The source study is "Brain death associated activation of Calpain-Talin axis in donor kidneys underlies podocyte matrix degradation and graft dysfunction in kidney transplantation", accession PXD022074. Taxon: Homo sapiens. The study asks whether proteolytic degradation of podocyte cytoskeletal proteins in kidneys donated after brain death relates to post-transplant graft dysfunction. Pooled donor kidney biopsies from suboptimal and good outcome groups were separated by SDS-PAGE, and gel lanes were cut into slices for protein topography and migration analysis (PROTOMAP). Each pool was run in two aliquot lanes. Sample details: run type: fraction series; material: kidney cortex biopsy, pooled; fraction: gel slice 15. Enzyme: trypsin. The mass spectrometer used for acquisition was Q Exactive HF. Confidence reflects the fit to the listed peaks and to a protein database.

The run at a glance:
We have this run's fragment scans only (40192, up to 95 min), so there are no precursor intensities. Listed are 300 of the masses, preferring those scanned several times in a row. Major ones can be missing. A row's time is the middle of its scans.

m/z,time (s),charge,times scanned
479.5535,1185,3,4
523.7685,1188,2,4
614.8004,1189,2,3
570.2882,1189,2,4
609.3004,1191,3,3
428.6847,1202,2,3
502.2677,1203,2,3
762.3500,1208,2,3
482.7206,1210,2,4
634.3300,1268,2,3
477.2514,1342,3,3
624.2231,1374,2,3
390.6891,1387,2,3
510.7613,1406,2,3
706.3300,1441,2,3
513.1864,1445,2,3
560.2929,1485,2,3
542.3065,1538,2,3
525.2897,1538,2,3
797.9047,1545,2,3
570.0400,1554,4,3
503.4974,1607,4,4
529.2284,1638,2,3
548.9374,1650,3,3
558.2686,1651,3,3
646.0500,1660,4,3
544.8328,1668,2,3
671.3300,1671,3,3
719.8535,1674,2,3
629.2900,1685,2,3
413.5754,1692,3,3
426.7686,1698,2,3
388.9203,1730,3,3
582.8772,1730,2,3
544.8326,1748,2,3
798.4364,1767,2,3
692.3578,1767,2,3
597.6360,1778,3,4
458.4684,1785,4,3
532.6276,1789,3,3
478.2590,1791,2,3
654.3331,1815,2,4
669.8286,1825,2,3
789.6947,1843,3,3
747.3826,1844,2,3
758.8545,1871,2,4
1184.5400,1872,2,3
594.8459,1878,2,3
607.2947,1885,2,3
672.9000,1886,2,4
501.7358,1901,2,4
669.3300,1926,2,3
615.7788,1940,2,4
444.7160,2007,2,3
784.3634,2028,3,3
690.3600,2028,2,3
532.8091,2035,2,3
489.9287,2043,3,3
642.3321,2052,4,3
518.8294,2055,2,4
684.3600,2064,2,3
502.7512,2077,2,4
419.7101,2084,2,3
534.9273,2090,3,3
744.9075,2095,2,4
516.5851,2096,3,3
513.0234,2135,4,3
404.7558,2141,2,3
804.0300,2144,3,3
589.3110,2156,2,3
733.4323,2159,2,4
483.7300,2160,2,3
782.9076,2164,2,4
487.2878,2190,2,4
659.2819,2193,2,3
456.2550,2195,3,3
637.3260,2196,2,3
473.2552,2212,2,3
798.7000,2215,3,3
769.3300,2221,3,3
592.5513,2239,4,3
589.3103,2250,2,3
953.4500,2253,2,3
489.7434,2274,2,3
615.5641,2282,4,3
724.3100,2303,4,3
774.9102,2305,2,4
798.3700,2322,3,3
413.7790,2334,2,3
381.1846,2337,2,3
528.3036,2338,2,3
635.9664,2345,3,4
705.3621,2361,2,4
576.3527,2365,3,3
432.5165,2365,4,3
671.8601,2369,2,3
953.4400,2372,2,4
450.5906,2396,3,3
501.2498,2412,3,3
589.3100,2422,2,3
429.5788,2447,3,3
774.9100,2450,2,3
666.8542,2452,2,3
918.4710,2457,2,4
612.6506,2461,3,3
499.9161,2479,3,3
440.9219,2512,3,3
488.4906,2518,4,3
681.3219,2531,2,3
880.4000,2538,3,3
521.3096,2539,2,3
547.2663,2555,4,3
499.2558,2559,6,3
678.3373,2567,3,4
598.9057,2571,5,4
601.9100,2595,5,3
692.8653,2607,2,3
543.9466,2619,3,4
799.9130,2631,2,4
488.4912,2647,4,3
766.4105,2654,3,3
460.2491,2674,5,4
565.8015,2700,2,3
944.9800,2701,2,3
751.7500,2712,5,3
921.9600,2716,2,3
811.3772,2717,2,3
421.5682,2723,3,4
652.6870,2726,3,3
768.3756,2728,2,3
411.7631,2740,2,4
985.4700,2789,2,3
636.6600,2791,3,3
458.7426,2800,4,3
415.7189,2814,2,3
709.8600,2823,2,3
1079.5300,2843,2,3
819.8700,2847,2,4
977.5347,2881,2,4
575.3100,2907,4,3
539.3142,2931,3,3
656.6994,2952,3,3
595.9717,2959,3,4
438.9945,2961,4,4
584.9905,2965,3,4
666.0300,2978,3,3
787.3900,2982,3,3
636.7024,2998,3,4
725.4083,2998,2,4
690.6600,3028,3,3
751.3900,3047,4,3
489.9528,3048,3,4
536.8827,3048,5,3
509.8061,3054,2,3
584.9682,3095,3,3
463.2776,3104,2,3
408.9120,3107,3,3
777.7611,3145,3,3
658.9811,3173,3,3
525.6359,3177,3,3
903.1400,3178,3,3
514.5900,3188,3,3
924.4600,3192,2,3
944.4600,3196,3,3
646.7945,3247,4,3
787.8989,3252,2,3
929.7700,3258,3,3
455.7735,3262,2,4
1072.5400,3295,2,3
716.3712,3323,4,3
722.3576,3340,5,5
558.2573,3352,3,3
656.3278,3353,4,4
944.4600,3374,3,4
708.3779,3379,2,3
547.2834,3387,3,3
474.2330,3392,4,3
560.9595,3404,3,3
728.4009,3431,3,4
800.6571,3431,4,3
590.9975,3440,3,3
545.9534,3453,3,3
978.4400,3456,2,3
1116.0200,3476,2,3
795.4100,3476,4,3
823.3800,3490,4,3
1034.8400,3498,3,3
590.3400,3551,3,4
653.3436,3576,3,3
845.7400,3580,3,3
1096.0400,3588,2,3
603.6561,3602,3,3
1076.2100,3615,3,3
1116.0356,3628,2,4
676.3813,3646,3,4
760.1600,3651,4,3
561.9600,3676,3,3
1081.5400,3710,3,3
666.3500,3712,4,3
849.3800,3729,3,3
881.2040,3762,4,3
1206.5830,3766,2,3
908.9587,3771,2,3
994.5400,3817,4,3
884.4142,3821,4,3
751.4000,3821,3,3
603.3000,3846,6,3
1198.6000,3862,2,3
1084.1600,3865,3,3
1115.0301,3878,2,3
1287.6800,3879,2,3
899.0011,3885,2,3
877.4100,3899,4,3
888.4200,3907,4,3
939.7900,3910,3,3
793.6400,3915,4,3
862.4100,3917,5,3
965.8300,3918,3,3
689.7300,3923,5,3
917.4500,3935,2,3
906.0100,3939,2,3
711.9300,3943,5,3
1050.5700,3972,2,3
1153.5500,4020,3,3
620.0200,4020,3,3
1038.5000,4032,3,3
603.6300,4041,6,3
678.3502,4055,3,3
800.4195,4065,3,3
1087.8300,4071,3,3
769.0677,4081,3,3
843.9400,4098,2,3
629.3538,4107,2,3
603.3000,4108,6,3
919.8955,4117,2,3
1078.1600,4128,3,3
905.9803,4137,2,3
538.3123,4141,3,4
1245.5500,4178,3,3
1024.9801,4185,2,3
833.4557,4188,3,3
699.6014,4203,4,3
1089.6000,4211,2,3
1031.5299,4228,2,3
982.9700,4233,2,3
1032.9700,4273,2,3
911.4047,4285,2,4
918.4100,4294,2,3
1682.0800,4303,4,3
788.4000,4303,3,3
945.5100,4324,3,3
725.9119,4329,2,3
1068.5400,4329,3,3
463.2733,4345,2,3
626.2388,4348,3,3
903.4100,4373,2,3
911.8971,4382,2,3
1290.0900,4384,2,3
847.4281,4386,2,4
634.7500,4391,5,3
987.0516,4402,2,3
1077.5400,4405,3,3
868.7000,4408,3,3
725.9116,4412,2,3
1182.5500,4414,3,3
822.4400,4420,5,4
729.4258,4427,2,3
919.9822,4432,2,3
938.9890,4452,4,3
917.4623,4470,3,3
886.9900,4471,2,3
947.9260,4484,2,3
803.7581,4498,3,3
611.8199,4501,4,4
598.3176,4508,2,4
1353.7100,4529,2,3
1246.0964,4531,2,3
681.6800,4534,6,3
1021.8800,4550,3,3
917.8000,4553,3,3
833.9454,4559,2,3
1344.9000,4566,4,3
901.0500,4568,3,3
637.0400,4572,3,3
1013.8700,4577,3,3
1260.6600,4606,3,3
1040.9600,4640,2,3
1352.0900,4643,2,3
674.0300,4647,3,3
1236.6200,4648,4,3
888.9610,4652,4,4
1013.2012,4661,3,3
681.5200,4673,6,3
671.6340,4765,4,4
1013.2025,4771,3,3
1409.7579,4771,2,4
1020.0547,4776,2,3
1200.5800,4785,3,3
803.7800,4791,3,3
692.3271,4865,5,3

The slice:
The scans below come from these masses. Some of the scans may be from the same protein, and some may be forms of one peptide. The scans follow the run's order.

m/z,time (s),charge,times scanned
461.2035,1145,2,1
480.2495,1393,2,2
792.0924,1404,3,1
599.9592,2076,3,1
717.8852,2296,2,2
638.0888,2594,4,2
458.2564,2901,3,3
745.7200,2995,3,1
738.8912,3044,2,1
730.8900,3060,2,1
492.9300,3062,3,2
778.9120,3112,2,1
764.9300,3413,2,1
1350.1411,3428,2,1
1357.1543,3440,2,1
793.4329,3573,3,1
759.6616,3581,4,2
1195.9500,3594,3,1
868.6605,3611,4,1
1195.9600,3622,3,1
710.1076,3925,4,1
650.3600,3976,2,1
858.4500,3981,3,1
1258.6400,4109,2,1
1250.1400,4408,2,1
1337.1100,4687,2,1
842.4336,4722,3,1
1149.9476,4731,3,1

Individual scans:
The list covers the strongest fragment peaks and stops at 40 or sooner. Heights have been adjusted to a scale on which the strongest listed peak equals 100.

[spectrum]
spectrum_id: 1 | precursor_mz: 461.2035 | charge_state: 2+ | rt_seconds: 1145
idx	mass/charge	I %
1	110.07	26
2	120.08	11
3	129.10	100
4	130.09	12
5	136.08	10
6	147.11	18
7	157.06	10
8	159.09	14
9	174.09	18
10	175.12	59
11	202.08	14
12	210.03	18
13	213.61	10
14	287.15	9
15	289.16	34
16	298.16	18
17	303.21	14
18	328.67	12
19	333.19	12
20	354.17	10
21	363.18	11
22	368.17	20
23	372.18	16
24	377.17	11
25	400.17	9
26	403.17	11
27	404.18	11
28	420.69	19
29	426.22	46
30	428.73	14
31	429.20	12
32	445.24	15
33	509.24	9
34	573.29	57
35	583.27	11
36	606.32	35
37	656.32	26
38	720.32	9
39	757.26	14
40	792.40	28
Suggested sequence: NSM[+15.9949]FHNR
Certainty: firm, 99%
From: Protein arginine N-methyltransferase 1 (PRMT1, Q99873)
Matched peaks: 175.12 [y1], 289.16 [y2], 426.22 [y3], 573.29 [y4], 287.15 [y4²⁺], 720.32 [y5], 404.18 [y6²⁺], 202.08 [b2], 656.32 [y5-CH4SO], 372.18 [y6-CH4SO²⁺], 174.09 [a2], 110.07 [imm(H)], 120.08 [imm(F)]

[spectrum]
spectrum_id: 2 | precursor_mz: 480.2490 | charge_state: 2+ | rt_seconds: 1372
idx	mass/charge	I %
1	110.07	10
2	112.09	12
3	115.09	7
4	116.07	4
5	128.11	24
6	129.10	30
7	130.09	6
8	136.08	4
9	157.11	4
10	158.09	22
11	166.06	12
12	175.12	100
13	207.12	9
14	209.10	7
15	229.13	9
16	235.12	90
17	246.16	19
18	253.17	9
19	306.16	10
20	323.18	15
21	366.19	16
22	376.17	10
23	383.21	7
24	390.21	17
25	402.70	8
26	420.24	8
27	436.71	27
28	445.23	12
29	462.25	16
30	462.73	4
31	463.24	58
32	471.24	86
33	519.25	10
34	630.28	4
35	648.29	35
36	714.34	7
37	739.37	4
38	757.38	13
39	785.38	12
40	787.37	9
Suggested sequence: [+42.0106]-IREESGAR
Certainty: fair, 80%
From: Poly(rC)-binding protein 1 (PCBP1, Q15365), if the peptide is right
Matched peaks: 175.12 [y1], 246.16 [y2], 390.21 [y4], 519.25 [y5], 648.29 [y6], 402.70 [y7²⁺], 714.34 [b6], 785.38 [b7], 157.11 [y1-H2O], 158.09 [y1-NH3], 229.13 [y2-NH3], 630.28 [y6-H2O], 787.37 [y7-NH3], 128.11 [a1], 757.38 [a7], 471.24 [precursor-H2O²⁺], 112.09 [imm(R-NH3)]

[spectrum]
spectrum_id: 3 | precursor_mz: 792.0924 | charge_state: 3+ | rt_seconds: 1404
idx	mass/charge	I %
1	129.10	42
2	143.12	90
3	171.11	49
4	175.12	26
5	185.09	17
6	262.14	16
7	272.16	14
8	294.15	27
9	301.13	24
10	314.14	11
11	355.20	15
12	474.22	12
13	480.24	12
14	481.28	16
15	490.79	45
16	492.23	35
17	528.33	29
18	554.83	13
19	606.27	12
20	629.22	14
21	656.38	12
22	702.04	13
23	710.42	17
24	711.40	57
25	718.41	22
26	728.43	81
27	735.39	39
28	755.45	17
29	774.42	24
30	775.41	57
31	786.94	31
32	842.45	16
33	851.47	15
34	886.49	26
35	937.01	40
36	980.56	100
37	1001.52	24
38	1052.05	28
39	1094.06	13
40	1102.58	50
Suggested sequence: AVTTETAQHAQGAKPQVQPQKR
Certainty: firm, 99%
From: Ferrochelatase, mitochondrial (FECH, P22830)
Matched peaks: 175.12 [y1], 528.33 [y4], 656.38 [y5], 755.45 [y6], 980.56 [y8], 490.79 [y8²⁺], 554.83 [y9²⁺], 718.41 [y13²⁺], 786.94 [y14²⁺], 886.49 [y16²⁺], 937.01 [y17²⁺], 1001.52 [y18²⁺], 1052.05 [y19²⁺], 1102.58 [y20²⁺], 735.39 [y20³⁺], 171.11 [b2], 272.16 [b3], 842.45 [y15-NH3²⁺], 1094.06 [y20-NH3²⁺], 355.20 [b4-H2O], 143.12 [a2]

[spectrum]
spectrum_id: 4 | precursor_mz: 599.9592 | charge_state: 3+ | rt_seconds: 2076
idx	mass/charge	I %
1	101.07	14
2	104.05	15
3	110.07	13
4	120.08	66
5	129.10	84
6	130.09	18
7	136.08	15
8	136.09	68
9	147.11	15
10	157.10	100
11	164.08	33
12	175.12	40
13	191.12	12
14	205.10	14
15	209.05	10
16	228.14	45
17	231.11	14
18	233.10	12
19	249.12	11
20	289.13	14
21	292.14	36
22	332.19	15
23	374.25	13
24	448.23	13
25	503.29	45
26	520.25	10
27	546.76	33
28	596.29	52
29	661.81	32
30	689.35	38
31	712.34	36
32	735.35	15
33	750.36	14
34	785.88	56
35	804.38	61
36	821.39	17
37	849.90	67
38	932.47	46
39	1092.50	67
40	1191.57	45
Suggested sequence: VGAFTMVC[+57.0215]KDADEAKR
Certainty: firm, 99%
From: Aspartate aminotransferase, mitochondrial (GOT2, P00505)
Matched peaks: 175.12 [y1], 374.25 [y3], 503.29 [y4], 689.35 [y6], 804.38 [y7], 932.47 [y8], 1092.50 [y9], 546.76 [y9²⁺], 1191.57 [y10], 596.29 [y10²⁺], 661.81 [y11²⁺], 712.34 [y12²⁺], 785.88 [y13²⁺], 821.39 [y14²⁺], 849.90 [y15²⁺], 157.10 [b2], 228.14 [b3], 129.10 [a2], 205.10 [internal-TM-CO], 231.11 [internal-MV], 233.10 [internal-TM], 249.12 [internal-FT], 289.13 [internal-C[+57.0215]K], 104.05 [imm(M)], 120.08 [imm(F)]

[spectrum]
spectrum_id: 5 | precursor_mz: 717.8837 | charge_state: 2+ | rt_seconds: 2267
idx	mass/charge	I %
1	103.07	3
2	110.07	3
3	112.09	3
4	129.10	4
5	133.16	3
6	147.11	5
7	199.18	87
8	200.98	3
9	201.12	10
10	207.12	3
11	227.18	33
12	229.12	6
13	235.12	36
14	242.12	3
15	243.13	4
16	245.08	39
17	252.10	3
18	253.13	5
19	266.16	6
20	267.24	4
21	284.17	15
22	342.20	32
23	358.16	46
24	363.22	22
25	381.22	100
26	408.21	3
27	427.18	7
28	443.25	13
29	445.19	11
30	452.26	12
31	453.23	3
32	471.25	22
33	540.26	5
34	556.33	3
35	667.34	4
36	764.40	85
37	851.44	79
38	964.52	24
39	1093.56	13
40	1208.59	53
Suggested sequence: LLDELSPNTAPHK
Certainty: firm, 99%
From: Ferrochelatase, mitochondrial (FECH, P22830)
Matched peaks: 147.11 [y1], 284.17 [y2], 381.22 [y3], 452.26 [y4], 667.34 [y6], 764.40 [y7], 851.44 [y8], 964.52 [y9], 1093.56 [y10], 1208.59 [y11], 227.18 [b2], 342.20 [b3], 471.25 [b4], 129.10 [y1-H2O], 266.16 [y2-H2O], 453.23 [b4-H2O], 199.18 [a2], 443.25 [a4], 201.12 [internal-LS], 207.12 [internal-PH-CO], 229.12 [internal-LD], 235.12 [internal-PH], 243.13 [internal-EL], 245.08 [internal-DE], 358.16 [internal-LDE], 445.19 [internal-DELS], 110.07 [imm(H)]

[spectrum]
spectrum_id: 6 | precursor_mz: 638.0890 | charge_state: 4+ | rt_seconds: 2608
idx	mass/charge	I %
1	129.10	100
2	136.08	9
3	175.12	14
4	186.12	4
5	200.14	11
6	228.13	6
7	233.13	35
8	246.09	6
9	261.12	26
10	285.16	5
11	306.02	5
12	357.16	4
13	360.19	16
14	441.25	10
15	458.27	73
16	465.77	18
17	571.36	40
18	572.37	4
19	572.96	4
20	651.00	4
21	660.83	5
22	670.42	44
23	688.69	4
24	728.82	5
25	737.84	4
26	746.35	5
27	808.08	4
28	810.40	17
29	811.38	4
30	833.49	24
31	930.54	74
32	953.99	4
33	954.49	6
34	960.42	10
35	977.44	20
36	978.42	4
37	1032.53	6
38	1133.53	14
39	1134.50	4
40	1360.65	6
Suggested sequence: KMNLGVGAYRDDNGKPYVLPSVR
Certainty: good, 90%
From: Aspartate aminotransferase, mitochondrial (GOT2, P00505)
Matched peaks: 175.12 [y1], 458.27 [y4], 571.36 [y5], 670.42 [y6], 833.49 [y7], 930.54 [y8], 465.77 [y8²⁺], 953.99 [y17²⁺], 660.83 [b12²⁺], 746.35 [b14²⁺], 810.40 [b15²⁺], 572.96 [b16³⁺], 441.25 [y4-NH3], 357.16 [b3-NH3], 737.84 [b14-NH3²⁺], 186.12 [internal-GK], 200.14 [internal-NL-CO], 228.13 [internal-NL], 233.13 [internal-PY-CO], 246.09 [internal-MN], 261.12 [internal-PY], 285.16 [internal-NLG], 360.19 [internal-PYV], 136.08 [imm(Y)], 954.49 [y17²⁺ iso1]

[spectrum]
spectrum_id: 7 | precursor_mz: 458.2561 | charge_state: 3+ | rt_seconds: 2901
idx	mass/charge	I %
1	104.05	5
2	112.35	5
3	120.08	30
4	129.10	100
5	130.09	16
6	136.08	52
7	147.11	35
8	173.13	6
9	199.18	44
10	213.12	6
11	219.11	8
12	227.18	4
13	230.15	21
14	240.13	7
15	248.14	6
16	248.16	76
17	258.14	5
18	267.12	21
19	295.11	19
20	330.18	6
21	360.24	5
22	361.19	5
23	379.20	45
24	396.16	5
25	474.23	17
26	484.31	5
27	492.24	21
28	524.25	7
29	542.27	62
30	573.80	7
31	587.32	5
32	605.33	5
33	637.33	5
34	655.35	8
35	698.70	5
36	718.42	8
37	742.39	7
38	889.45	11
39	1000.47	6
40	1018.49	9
Suggested sequence: LIKEFSIYMTK
Certainty: firm, 99%
From: Aspartate aminotransferase, mitochondrial (GOT2, P00505)
Matched peaks: 147.11 [y1], 248.16 [y2], 379.20 [y3], 542.27 [y4], 655.35 [y5], 742.39 [y6], 889.45 [y7], 1018.49 [y8], 573.80 [y9²⁺], 227.18 [b2], 484.31 [b4], 718.42 [b6], 129.10 [y1-H2O], 130.09 [y1-NH3], 230.15 [y2-H2O], 361.19 [y3-H2O], 524.25 [y4-H2O], 637.33 [y5-H2O], 1000.47 [y8-H2O], 199.18 [a2], 267.12 [internal-YM-CO], 295.11 [internal-YM], 104.05 [imm(M)], 120.08 [imm(F)], 136.08 [imm(Y)]

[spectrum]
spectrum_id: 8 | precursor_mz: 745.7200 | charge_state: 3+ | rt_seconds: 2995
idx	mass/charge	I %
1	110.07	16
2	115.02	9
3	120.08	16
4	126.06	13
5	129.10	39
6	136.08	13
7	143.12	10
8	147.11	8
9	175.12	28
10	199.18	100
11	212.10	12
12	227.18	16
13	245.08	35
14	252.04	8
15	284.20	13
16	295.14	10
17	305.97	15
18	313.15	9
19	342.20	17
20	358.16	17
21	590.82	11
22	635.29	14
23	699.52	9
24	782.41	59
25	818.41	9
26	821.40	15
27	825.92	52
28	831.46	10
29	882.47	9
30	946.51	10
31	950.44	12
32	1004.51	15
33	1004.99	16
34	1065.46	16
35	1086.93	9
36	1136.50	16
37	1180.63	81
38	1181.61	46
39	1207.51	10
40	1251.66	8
Suggested sequence: LLDELSPNTAPHKYYIGFR picked at isotope +1
Certainty: firm, 99%
From: Ferrochelatase, mitochondrial (FECH, P22830)
Matched peaks: 175.12 [y1], 818.41 [y6], 946.51 [y7], 1180.63 [y9], 590.82 [y9²⁺], 1251.66 [y10], 782.41 [y13²⁺], 825.92 [y14²⁺], 1004.51 [y17²⁺], 227.18 [b2], 342.20 [b3], 199.18 [a2], 212.10 [internal-PN], 245.08 [internal-DE], 295.14 [internal-PNT-H2O], 313.15 [internal-PNT], 358.16 [internal-LDE], 110.07 [imm(H)], 120.08 [imm(F)], 136.08 [imm(Y)]

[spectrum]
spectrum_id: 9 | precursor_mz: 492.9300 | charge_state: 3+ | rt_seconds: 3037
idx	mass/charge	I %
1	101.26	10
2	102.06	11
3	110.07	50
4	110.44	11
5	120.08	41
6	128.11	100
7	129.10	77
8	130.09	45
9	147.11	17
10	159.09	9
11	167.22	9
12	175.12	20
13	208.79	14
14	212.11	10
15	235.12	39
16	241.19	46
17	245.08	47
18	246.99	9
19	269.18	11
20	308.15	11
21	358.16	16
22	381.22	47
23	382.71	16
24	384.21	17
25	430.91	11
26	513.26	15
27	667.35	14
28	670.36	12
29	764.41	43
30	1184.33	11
Compared with scan 5, the neutral mass is about 42.02 Da heavier. Recurring here: that scan's y1, y3, y6 and y7. Moved by the same mass: that scan's b2 to 269.18, b3 to 384.21, b4 to 513.26.
Suggested sequence: [+42.0106]-LLDELSPNTAPHK
Certainty: good, 90%
From: Ferrochelatase, mitochondrial (FECH, P22830)
Matched peaks: 147.11 [y1], 381.22 [y3], 667.35 [y6], 764.41 [y7], 382.71 [y7²⁺], 269.18 [b2], 384.21 [b3], 513.26 [b4], 129.10 [y1-H2O], 130.09 [y1-NH3], 128.11 [a1], 241.19 [a2], 235.12 [internal-PH], 245.08 [internal-DE], 358.16 [internal-LDE], 102.06 [imm(E)], 110.07 [imm(H)]

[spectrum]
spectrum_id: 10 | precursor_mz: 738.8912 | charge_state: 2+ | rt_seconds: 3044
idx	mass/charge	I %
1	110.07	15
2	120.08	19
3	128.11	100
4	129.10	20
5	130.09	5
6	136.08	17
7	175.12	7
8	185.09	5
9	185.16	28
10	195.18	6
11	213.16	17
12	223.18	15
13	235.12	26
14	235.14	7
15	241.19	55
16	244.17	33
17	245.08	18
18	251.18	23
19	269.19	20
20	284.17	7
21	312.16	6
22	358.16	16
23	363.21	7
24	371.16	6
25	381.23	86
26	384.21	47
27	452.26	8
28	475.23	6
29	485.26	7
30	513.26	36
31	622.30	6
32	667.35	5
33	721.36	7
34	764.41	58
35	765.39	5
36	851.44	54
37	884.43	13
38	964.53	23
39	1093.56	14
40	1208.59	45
The same neutral mass as scan 9, at another charge and at about the same time. Recurring here: that scan's b2, b3, b4, y3, y6 and y7.
Suggested sequence: [+42.0106]-LLDELSPNTAPHK
Certainty: good, 90%
From: Ferrochelatase, mitochondrial (FECH, P22830)
Matched peaks: 284.17 [y2], 381.23 [y3], 452.26 [y4], 667.35 [y6], 764.41 [y7], 851.44 [y8], 964.53 [y9], 1093.56 [y10], 1208.59 [y11], 269.19 [b2], 384.21 [b3], 513.26 [b4], 129.10 [y1-H2O], 130.09 [y1-NH3], 363.21 [y3-H2O], 251.18 [b2-H2O], 128.11 [a1], 241.19 [a2], 485.26 [a4], 185.09 [internal-SP], 235.12 [internal-PH], 245.08 [internal-DE], 358.16 [internal-LDE], 110.07 [imm(H)]

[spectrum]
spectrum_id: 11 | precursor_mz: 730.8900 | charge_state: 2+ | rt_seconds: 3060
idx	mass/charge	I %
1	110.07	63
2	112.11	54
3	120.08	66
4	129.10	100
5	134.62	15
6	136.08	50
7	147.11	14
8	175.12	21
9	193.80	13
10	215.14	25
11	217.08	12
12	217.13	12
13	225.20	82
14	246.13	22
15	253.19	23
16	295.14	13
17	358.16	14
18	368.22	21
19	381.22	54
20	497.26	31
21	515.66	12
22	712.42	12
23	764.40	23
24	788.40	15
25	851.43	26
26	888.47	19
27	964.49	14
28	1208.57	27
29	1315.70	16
Against scan 5, this peptide measures about 26.01 Da heavier. Recurring here: scan 5's y1, y3, y7, y8 and y11. Moved by the same mass: that scan's b2 to 253.19, b3 to 368.22, b4 to 497.26.
Suggested sequence: [+26.0157]-LLDELSPNTAPHK
Certainty: good, 85%
From: Ferrochelatase, mitochondrial (FECH, P22830)
Matched peaks: 147.11 [y1], 381.22 [y3], 764.40 [y7], 851.43 [y8], 1208.57 [y11], 253.19 [b2], 368.22 [b3], 497.26 [b4], 129.10 [y1-H2O], 112.11 [a1], 225.20 [a2], 358.16 [internal-LDE], 110.07 [imm(H)]

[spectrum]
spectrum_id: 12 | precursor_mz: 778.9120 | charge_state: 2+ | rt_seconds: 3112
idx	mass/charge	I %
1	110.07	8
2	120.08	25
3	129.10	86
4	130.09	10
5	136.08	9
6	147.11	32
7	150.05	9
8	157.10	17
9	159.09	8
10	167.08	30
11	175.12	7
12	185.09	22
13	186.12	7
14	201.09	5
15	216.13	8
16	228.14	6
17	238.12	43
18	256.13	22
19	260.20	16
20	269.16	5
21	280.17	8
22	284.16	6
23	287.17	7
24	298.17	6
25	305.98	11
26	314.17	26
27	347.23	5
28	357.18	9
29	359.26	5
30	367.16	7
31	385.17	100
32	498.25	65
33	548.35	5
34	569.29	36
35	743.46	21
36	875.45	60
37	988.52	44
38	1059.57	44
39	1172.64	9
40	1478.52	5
Suggested sequence: [+26.0157]-ASAELALGENSEVLK
Certainty: good, 90%
From: Aspartate aminotransferase, mitochondrial (GOT2, P00505)
Matched peaks: 147.11 [y1], 260.20 [y2], 359.26 [y3], 875.45 [y8], 988.52 [y9], 1059.57 [y10], 1172.64 [y11], 185.09 [b2], 256.13 [b3], 385.17 [b4], 498.25 [b5], 569.29 [b6], 129.10 [y1-H2O], 130.09 [y1-NH3], 167.08 [b2-H2O], 238.12 [b3-H2O], 367.16 [b4-H2O], 157.10 [a2], 228.14 [a3], 357.18 [a4], 201.09 [internal-AE], 314.17 [internal-AEL]

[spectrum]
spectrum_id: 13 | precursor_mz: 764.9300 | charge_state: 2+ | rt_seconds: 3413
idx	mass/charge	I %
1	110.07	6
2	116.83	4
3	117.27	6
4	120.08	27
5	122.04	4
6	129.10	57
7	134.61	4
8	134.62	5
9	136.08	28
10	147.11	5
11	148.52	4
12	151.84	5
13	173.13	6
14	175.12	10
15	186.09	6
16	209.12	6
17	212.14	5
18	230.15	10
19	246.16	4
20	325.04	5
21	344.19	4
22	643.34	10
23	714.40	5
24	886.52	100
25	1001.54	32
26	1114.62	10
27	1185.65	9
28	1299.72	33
Suggested sequence: TKNALDPMSVLLAR
Certainty: firm, 99%
From: Lysosomal Pro-X carboxypeptidase (PRCP, P42785)
Matched peaks: 175.12 [y1], 246.16 [y2], 886.52 [y8], 1001.54 [y9], 1114.62 [y10], 1185.65 [y11], 1299.72 [y12], 714.40 [y13²⁺], 230.15 [b2], 344.19 [b3], 643.34 [b6], 212.14 [b2-H2O], 186.09 [internal-NA]

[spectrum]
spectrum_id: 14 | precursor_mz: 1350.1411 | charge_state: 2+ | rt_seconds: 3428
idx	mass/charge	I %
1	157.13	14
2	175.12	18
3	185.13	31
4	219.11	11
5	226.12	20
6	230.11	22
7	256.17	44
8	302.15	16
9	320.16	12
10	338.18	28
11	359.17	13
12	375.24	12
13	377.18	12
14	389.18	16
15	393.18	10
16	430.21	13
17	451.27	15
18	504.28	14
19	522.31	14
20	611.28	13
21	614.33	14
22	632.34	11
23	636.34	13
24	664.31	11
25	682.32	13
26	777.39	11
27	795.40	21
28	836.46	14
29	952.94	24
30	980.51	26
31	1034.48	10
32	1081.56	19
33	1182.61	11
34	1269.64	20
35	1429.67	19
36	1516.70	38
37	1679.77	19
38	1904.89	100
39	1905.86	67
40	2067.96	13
Suggested sequence: AIAFTQYPQYSC[+57.0215]STTGSSLNAIYR
Certainty: firm, 99%
From: Ferrochelatase, mitochondrial (FECH, P22830)
Matched peaks: 175.12 [y1], 338.18 [y2], 451.27 [y3], 522.31 [y4], 636.34 [y5], 836.46 [y7], 980.51 [y9], 1081.56 [y10], 1182.61 [y11], 1269.64 [y12], 1429.67 [y13], 1516.70 [y14], 1679.77 [y15], 1904.89 [y17], 952.94 [y17²⁺], 2067.96 [y18], 1034.48 [y18²⁺], 185.13 [b2], 256.17 [b3], 504.28 [b5], 632.34 [b6], 795.40 [b7], 614.33 [b6-H2O], 777.39 [b7-H2O], 157.13 [a2], 219.11 [internal-AF], 226.12 [internal-PQ], 230.11 [internal-TQ], 302.15 [internal-AFT-H2O], 320.16 [internal-AFT], 359.17 [internal-FTQ-H2O], 377.18 [internal-FTQ], 389.18 [internal-QYP], 393.18 [internal-TQY]

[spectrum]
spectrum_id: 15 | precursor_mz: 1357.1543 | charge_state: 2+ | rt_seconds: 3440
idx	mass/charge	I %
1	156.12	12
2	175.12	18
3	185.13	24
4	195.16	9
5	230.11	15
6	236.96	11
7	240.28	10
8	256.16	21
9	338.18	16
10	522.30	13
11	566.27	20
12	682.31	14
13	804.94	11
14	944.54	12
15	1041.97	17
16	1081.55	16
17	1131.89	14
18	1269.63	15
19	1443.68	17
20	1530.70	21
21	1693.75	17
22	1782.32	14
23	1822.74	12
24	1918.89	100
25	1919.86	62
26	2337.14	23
Suggested sequence: AIAFTQYPQYSC[+71.0371]STTGSSLNAIYR
Certainty: tentative, 40%
From: Ferrochelatase, mitochondrial (FECH, P22830), if the peptide is right
Matched peaks: 175.12 [y1], 338.18 [y2], 522.30 [y4], 1081.55 [y10], 1269.63 [y12], 1443.68 [y13], 1530.70 [y14], 1693.75 [y15], 1918.89 [y17], 185.13 [b2], 256.16 [b3], 230.11 [internal-TQ]

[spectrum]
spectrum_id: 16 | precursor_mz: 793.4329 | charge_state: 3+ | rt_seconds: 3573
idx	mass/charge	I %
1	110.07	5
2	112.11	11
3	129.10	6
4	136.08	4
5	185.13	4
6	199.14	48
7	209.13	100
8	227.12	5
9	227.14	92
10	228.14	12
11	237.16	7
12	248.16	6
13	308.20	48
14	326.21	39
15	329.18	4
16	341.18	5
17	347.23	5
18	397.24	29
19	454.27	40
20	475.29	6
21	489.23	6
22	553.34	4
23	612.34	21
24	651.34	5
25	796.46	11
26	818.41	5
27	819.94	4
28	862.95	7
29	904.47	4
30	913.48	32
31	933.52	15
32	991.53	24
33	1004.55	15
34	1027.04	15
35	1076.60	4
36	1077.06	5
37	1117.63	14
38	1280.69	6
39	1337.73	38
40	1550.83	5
Suggested sequence: [+26.0157]-ISVAGVTSSNVGYLAHAIHQVTK
Certainty: good, 90%
From: Aspartate aminotransferase, mitochondrial (GOT2, P00505)
Matched peaks: 248.16 [y2], 347.23 [y3], 475.29 [y4], 612.34 [y5], 796.46 [y7], 933.52 [y8], 1004.55 [y9], 1117.63 [y10], 1280.69 [y11], 1337.73 [y12], 1550.83 [y14], 862.95 [y16²⁺], 913.48 [y17²⁺], 991.53 [y19²⁺], 1027.04 [y20²⁺], 227.14 [b2], 326.21 [b3], 397.24 [b4], 454.27 [b5], 553.34 [b6], 129.10 [y1-H2O], 904.47 [y17-H2O²⁺], 209.13 [b2-H2O], 308.20 [b3-H2O], 112.11 [a1], 199.14 [a2], 185.13 [internal-LA], 228.14 [internal-QV], 329.18 [internal-QVT], 110.07 [imm(H)], 136.08 [imm(Y)]

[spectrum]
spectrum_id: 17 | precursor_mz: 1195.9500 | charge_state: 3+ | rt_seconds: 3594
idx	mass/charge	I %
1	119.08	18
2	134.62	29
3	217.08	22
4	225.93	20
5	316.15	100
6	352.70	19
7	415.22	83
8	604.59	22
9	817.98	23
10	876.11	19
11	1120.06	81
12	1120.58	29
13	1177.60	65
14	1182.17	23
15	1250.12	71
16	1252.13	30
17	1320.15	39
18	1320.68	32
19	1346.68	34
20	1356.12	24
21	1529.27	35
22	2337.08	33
Suggested sequence: SEVVILFSAHSLPMSVVNRGDPYPQEVSATVQK picked at isotope +1
Certainty: tentative, 60%
From: Ferrochelatase, mitochondrial (FECH, P22830), if the peptide is right
Matched peaks: 1346.68 [y12], 1320.15 [y24²⁺], 1529.27 [y28²⁺], 217.08 [b2], 316.15 [b3], 415.22 [b4], 1120.06 [b21²⁺], 1250.12 [b23²⁺]

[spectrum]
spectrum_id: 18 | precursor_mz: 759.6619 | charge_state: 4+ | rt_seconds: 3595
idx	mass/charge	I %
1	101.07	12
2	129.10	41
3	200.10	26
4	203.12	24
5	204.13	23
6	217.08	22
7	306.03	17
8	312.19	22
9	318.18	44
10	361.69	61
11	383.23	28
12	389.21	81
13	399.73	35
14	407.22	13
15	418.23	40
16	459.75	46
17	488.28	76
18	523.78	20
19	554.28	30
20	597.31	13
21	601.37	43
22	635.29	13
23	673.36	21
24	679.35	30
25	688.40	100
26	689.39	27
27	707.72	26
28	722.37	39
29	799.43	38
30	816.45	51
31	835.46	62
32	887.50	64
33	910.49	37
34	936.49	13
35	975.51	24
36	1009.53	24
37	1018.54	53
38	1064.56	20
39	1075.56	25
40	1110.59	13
Suggested sequence: no peptide assigned

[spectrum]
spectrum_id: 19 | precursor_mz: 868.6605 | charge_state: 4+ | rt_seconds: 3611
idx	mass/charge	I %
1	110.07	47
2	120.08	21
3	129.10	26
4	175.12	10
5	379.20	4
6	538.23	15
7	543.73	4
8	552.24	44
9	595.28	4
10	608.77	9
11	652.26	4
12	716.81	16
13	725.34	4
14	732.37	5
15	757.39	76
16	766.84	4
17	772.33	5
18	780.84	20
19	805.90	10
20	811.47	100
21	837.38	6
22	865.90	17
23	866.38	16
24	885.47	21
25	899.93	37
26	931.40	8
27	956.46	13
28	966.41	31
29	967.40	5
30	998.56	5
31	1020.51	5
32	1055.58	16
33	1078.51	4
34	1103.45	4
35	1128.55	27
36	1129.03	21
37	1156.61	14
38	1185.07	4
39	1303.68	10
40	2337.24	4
Suggested sequence: [+26.0157]-EGSTHNWQHITDQIGMFC[+57.0215]FTGLKPEQVER
Certainty: good, 85%
From: Aspartate aminotransferase, mitochondrial (GOT2, P00505)
Matched peaks: 175.12 [y1], 757.39 [y6], 379.20 [y6²⁺], 885.47 [y7], 998.56 [y8], 1055.58 [y9], 1156.61 [y10], 1303.68 [y11], 732.37 [y12²⁺], 805.90 [y13²⁺], 899.93 [y15²⁺], 956.46 [y16²⁺], 1020.51 [y17²⁺], 1128.55 [y19²⁺], 1185.07 [y20²⁺], 538.23 [b5], 652.26 [b6], 966.41 [b8], 1103.45 [b9], 552.24 [b9²⁺], 608.77 [b10²⁺], 716.81 [b12²⁺], 780.84 [b13²⁺], 837.38 [b14²⁺], 865.90 [b15²⁺], 931.40 [b16²⁺], 543.73 [b9-NH3²⁺], 772.33 [b13-NH3²⁺], 110.07 [imm(H)], 120.08 [imm(F)]

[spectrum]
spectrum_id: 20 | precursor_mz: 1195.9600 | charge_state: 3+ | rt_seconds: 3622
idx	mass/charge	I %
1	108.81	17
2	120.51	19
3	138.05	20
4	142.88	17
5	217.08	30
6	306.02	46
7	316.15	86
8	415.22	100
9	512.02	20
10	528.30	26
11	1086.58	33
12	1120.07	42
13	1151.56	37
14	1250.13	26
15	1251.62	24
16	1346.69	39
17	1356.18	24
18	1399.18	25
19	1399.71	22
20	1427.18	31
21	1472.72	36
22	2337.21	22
Suggested sequence: SEVVILFSAHSLPMSVVNRGDPYPQEVSATVQK picked at isotope +1
Certainty: good, 90%
From: Ferrochelatase, mitochondrial (FECH, P22830)
Matched peaks: 1086.58 [y10], 1346.69 [y12], 1151.56 [y21²⁺], 1251.62 [y23²⁺], 1399.18 [y26²⁺], 1472.72 [y27²⁺], 217.08 [b2], 316.15 [b3], 415.22 [b4], 528.30 [b5], 1120.07 [b21²⁺], 1250.13 [b23²⁺], 1427.18 [b26²⁺]

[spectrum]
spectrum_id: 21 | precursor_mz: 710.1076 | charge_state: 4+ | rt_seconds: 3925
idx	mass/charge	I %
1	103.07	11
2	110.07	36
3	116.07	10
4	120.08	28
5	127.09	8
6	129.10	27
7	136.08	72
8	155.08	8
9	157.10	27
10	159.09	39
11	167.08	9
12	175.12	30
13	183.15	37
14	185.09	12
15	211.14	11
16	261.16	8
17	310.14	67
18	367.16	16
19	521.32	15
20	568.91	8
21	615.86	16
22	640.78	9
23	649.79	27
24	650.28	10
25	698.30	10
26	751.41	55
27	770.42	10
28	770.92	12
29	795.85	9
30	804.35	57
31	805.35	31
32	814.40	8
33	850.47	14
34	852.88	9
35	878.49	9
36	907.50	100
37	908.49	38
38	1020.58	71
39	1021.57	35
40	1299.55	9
Suggested sequence: [+26.0157]-ASSWWTHVEMGPPDPILGVTEAFKR
Certainty: speculative, 35%
From: Aspartate aminotransferase, mitochondrial (GOT2, P00505), if the peptide is right
Matched peaks: 175.12 [y1], 521.32 [y4], 261.16 [y4²⁺], 751.41 [y6], 850.47 [y7], 907.50 [y8], 1020.58 [y9], 615.86 [y11²⁺], 770.42 [y14²⁺], 185.09 [b2], 649.79 [b11²⁺], 698.30 [b12²⁺], 804.35 [b14²⁺], 852.88 [b15²⁺], 167.08 [b2-H2O], 640.78 [b11-H2O²⁺], 157.10 [a2], 127.09 [internal-GP-CO], 155.08 [internal-GP], 183.15 [internal-PI-CO], 211.14 [internal-PI], 310.14 [internal-PPD], 367.16 [internal-GPPD], 110.07 [imm(H)], 120.08 [imm(F)], 159.09 [imm(W)], 770.92 [y14²⁺ iso1]

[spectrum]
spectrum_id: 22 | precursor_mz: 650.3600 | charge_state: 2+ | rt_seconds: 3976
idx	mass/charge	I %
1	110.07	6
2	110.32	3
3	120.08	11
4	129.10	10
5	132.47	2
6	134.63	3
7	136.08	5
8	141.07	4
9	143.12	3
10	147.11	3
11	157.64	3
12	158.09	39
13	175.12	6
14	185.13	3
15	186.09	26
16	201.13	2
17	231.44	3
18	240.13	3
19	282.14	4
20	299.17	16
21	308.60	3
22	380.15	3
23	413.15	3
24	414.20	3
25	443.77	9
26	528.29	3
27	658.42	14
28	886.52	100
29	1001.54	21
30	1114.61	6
Relative to scan 13, this peptide measures about 229.14 Da lighter. Recurring here: that scan's y1, y8, y9 and y10. Moved by the same mass: that scan's b6 to 414.20 (b4 here).
Suggested sequence: NALDPMSVLLAR
Certainty: good, 90%
From: Lysosomal Pro-X carboxypeptidase (PRCP, P42785)
Matched peaks: 175.12 [y1], 658.42 [y6], 886.52 [y8], 443.77 [y8²⁺], 1001.54 [y9], 1114.61 [y10], 186.09 [b2], 299.17 [b3], 414.20 [b4], 282.14 [b3-NH3], 158.09 [a2], 185.13 [internal-AL], 528.29 [internal-PMSVL]

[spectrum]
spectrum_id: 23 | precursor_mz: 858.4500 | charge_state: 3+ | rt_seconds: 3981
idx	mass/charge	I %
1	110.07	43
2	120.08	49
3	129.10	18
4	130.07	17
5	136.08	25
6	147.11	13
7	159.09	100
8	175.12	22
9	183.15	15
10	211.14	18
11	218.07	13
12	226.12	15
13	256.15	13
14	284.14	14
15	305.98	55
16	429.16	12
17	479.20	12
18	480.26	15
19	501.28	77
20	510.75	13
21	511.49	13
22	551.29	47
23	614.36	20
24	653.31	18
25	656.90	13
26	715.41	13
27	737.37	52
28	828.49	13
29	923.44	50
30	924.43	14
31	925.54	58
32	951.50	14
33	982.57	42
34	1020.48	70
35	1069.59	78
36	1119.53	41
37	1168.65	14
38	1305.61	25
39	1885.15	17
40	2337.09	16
Suggested sequence: ELTERFEDVWVVSGPLTLPQTR picked at isotope +1
Certainty: firm, 99%
From: Nuclease EXOG, mitochondrial (EXOG, Q9Y2C4)
Matched peaks: 175.12 [y1], 501.28 [y4], 614.36 [y5], 715.41 [y6], 828.49 [y7], 925.54 [y8], 982.57 [y9], 1069.59 [y10], 1119.53 [b9], 1305.61 [b10], 653.31 [b10²⁺], 183.15 [internal-PL-CO], 211.14 [internal-PL], 226.12 [internal-PQ], 120.08 [imm(F)], 159.09 [imm(W)]

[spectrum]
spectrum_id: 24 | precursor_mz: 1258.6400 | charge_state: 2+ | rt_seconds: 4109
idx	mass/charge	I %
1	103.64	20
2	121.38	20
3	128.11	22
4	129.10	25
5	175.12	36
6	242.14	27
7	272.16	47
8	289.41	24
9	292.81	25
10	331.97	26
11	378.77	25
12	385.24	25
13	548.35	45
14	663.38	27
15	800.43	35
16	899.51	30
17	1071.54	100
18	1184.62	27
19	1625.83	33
Suggested sequence: TGILMLNM[+15.9949]GGPETLGDVHDFLLR picked at isotope +1
Certainty: tentative, 55%
Other candidates: TGILM[+15.9949]LNMGGPETLGDVHDFLLR picked at isotope +1, speculative, 35%
From: Ferrochelatase, mitochondrial (FECH, P22830)
Matched peaks for the first candidate: 175.12 [y1], 548.35 [y4], 663.38 [y5], 800.43 [y6], 899.51 [y7], 1071.54 [y9], 1184.62 [y10], 1625.83 [y15], 272.16 [b3], 385.24 [b4]

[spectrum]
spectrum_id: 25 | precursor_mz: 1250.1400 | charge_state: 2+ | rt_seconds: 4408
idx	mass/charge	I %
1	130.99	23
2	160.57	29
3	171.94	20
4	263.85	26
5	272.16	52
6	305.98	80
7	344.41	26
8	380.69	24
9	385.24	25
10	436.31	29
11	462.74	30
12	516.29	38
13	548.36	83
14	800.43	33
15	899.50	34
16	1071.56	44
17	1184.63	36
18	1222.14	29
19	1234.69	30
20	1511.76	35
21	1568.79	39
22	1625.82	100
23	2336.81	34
Suggested sequence: TGILMLNMGGPETLGDVHDFLLR
Certainty: firm, 99%
From: Ferrochelatase, mitochondrial (FECH, P22830)
Matched peaks: 548.36 [y4], 800.43 [y6], 899.50 [y7], 1071.56 [y9], 1184.63 [y10], 1511.76 [y13], 1568.79 [y14], 1625.82 [y15], 272.16 [b3], 385.24 [b4], 516.29 [b5]

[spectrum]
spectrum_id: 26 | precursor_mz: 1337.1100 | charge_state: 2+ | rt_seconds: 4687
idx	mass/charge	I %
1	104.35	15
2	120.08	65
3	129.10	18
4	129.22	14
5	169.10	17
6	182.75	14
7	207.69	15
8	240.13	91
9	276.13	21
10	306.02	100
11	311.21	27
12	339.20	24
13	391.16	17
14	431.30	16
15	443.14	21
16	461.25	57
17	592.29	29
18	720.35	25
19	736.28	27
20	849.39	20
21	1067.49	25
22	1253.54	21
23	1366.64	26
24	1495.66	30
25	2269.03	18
Suggested sequence: FQDSEEITNIELADAFEQMWQK picked at isotope +1
Certainty: fair, 65%
Other candidates: FQDSEEITN[+0.9840]IELADAFEQMWQK, speculative, 25%
From: GPI-anchor transamidase (PIGK, Q92643)
Matched peaks for the first candidate: 461.25 [y3], 592.29 [y4], 720.35 [y5], 849.39 [y6], 1067.49 [y8], 1253.54 [y10], 1366.64 [y11], 276.13 [b2], 391.16 [b3], 736.28 [b6], 129.10 [y1-H2O], 120.08 [imm(F)]

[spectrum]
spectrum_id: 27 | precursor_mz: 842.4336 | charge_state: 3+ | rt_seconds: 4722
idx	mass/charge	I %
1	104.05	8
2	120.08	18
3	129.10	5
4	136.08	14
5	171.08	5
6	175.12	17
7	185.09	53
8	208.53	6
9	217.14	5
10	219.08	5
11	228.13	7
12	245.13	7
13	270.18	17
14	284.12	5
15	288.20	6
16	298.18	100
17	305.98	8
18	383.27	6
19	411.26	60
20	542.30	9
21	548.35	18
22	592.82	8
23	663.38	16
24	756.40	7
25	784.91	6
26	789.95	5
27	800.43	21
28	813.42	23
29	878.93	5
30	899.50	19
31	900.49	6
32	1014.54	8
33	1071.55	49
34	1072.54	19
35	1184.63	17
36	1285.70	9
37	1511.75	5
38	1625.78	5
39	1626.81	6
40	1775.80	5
Relative to scan 25, this peptide measures about 26.01 Da heavier. Recurring here: scan 25's y4, y6, y7, y9 and y10. Shifted by that mass: that scan's b3 to 298.18, b4 to 411.26, b5 to 542.30.
Suggested sequence: [+26.0157]-TGILMLNMGGPETLGDVHDFLLR
Certainty: good, 90%
From: Ferrochelatase, mitochondrial (FECH, P22830)
Matched peaks: 175.12 [y1], 288.20 [y2], 548.35 [y4], 663.38 [y5], 800.43 [y6], 899.50 [y7], 1014.54 [y8], 1071.55 [y9], 1184.63 [y10], 592.82 [y10²⁺], 1285.70 [y11], 756.40 [y13²⁺], 784.91 [y14²⁺], 813.42 [y15²⁺], 878.93 [y16²⁺], 185.09 [b2], 298.18 [b3], 411.26 [b4], 542.30 [b5], 1511.75 [b15], 270.18 [a3], 383.27 [a4], 217.14 [internal-LM-CO], 228.13 [internal-LN], 245.13 [internal-LM], 284.12 [internal-GPE], 104.05 [imm(M)], 120.08 [imm(F)]

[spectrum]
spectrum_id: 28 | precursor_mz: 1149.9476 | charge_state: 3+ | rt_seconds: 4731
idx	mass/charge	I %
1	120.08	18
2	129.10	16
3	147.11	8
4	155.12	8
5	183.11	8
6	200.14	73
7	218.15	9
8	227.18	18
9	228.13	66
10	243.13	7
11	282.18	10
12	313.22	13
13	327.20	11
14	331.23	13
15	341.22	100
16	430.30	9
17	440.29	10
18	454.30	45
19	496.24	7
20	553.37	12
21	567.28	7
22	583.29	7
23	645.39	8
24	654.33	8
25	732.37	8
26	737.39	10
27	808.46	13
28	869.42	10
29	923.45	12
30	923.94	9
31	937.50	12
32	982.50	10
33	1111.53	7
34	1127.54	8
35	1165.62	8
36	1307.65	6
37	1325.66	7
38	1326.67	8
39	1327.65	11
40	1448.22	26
Suggested sequence: NILLVPIAFTSDHIETLYELDIEYSQVLAK
Certainty: good, 90%
From: Ferrochelatase, mitochondrial (FECH, P22830)
Matched peaks: 147.11 [y1], 218.15 [y2], 331.23 [y3], 430.30 [y4], 645.39 [y6], 808.46 [y7], 937.50 [y8], 1307.65 [y22²⁺], 228.13 [b2], 341.22 [b3], 454.30 [b4], 553.37 [b5], 129.10 [y1-H2O], 200.14 [a2], 313.22 [a3], 227.18 [internal-IL], 243.13 [internal-IE], 282.18 [internal-PIA], 120.08 [imm(F)]

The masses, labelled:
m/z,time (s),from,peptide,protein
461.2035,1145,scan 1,NSM[+15.9949]FHNR,PRMT1
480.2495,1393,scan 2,[+42.0106]-IREESGAR (uncertain),"PCBP1, if the peptide is right"
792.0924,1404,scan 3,AVTTETAQHAQGAKPQVQPQKR,FECH
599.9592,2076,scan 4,VGAFTMVC[+57.0215]KDADEAKR,GOT2
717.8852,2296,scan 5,LLDELSPNTAPHK,FECH
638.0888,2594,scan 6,KMNLGVGAYRDDNGKPYVLPSVR,GOT2
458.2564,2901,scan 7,LIKEFSIYMTK,GOT2
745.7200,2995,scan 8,LLDELSPNTAPHKYYIGFR picked at isotope +1,FECH
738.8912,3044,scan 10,[+42.0106]-LLDELSPNTAPHK,FECH
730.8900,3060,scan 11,[+26.0157]-LLDELSPNTAPHK,FECH
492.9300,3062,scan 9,[+42.0106]-LLDELSPNTAPHK,FECH
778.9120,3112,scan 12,[+26.0157]-ASAELALGENSEVLK,GOT2
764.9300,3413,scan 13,TKNALDPMSVLLAR,PRCP
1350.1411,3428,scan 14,AIAFTQYPQYSC[+57.0215]STTGSSLNAIYR,FECH
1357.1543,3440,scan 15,AIAFTQYPQYSC[+71.0371]STTGSSLNAIYR (only a guess),"FECH, if the peptide is right"
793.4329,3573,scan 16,[+26.0157]-ISVAGVTSSNVGYLAHAIHQVTK,GOT2
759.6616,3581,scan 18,no label,-
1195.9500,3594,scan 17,SEVVILFSAHSLPMSVVNRGDPYPQEVSATVQK picked at isotope +1 (uncertain),"FECH, if the peptide is right"
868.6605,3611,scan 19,[+26.0157]-EGSTHNWQHITDQIGMFC[+57.0215]FTGLKPEQVER,GOT2
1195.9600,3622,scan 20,SEVVILFSAHSLPMSVVNRGDPYPQEVSATVQK picked at isotope +1,FECH
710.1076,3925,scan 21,[+26.0157]-ASSWWTHVEMGPPDPILGVTEAFKR (only a guess),"GOT2, if the peptide is right"
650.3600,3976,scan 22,NALDPMSVLLAR,PRCP
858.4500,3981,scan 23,ELTERFEDVWVVSGPLTLPQTR picked at isotope +1,EXOG
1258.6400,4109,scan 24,TGILMLNM[+15.9949]GGPETLGDVHDFLLR picked at isotope +1 (site uncertain),FECH
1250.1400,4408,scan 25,TGILMLNMGGPETLGDVHDFLLR,FECH
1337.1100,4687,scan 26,FQDSEEITNIELADAFEQMWQK picked at isotope +1 (uncertain),PIGK
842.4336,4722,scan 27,[+26.0157]-TGILMLNMGGPETLGDVHDFLLR,FECH
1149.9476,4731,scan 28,NILLVPIAFTSDHIETLYELDIEYSQVLAK,FECH

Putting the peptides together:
- Scans 3, 5, 8, 9, 10, 11, 14, 20, 24, 25, 27 and 28: 7 peptides of Ferrochelatase, mitochondrial (FECH, P22830). These scans cover residues 44-65, 69-91, 146-164, 185-208, 254-286 and 329-358 of its 423 residues. Scans 15 and 17 may belong here too.
- Scans 4, 6, 7, 12, 16 and 19: 6 peptides of Aspartate aminotransferase, mitochondrial (GOT2, P00505). These scans cover residues 59-81, 108-122, 288-303, 365-404 and 408-430 of its 430 residues. Scan 21 may belong here too.
- Scans 13 and 22: 2 peptides of Lysosomal Pro-X carboxypeptidase (PRCP, P42785). These scans cover residues 461-474 of its 496 residues.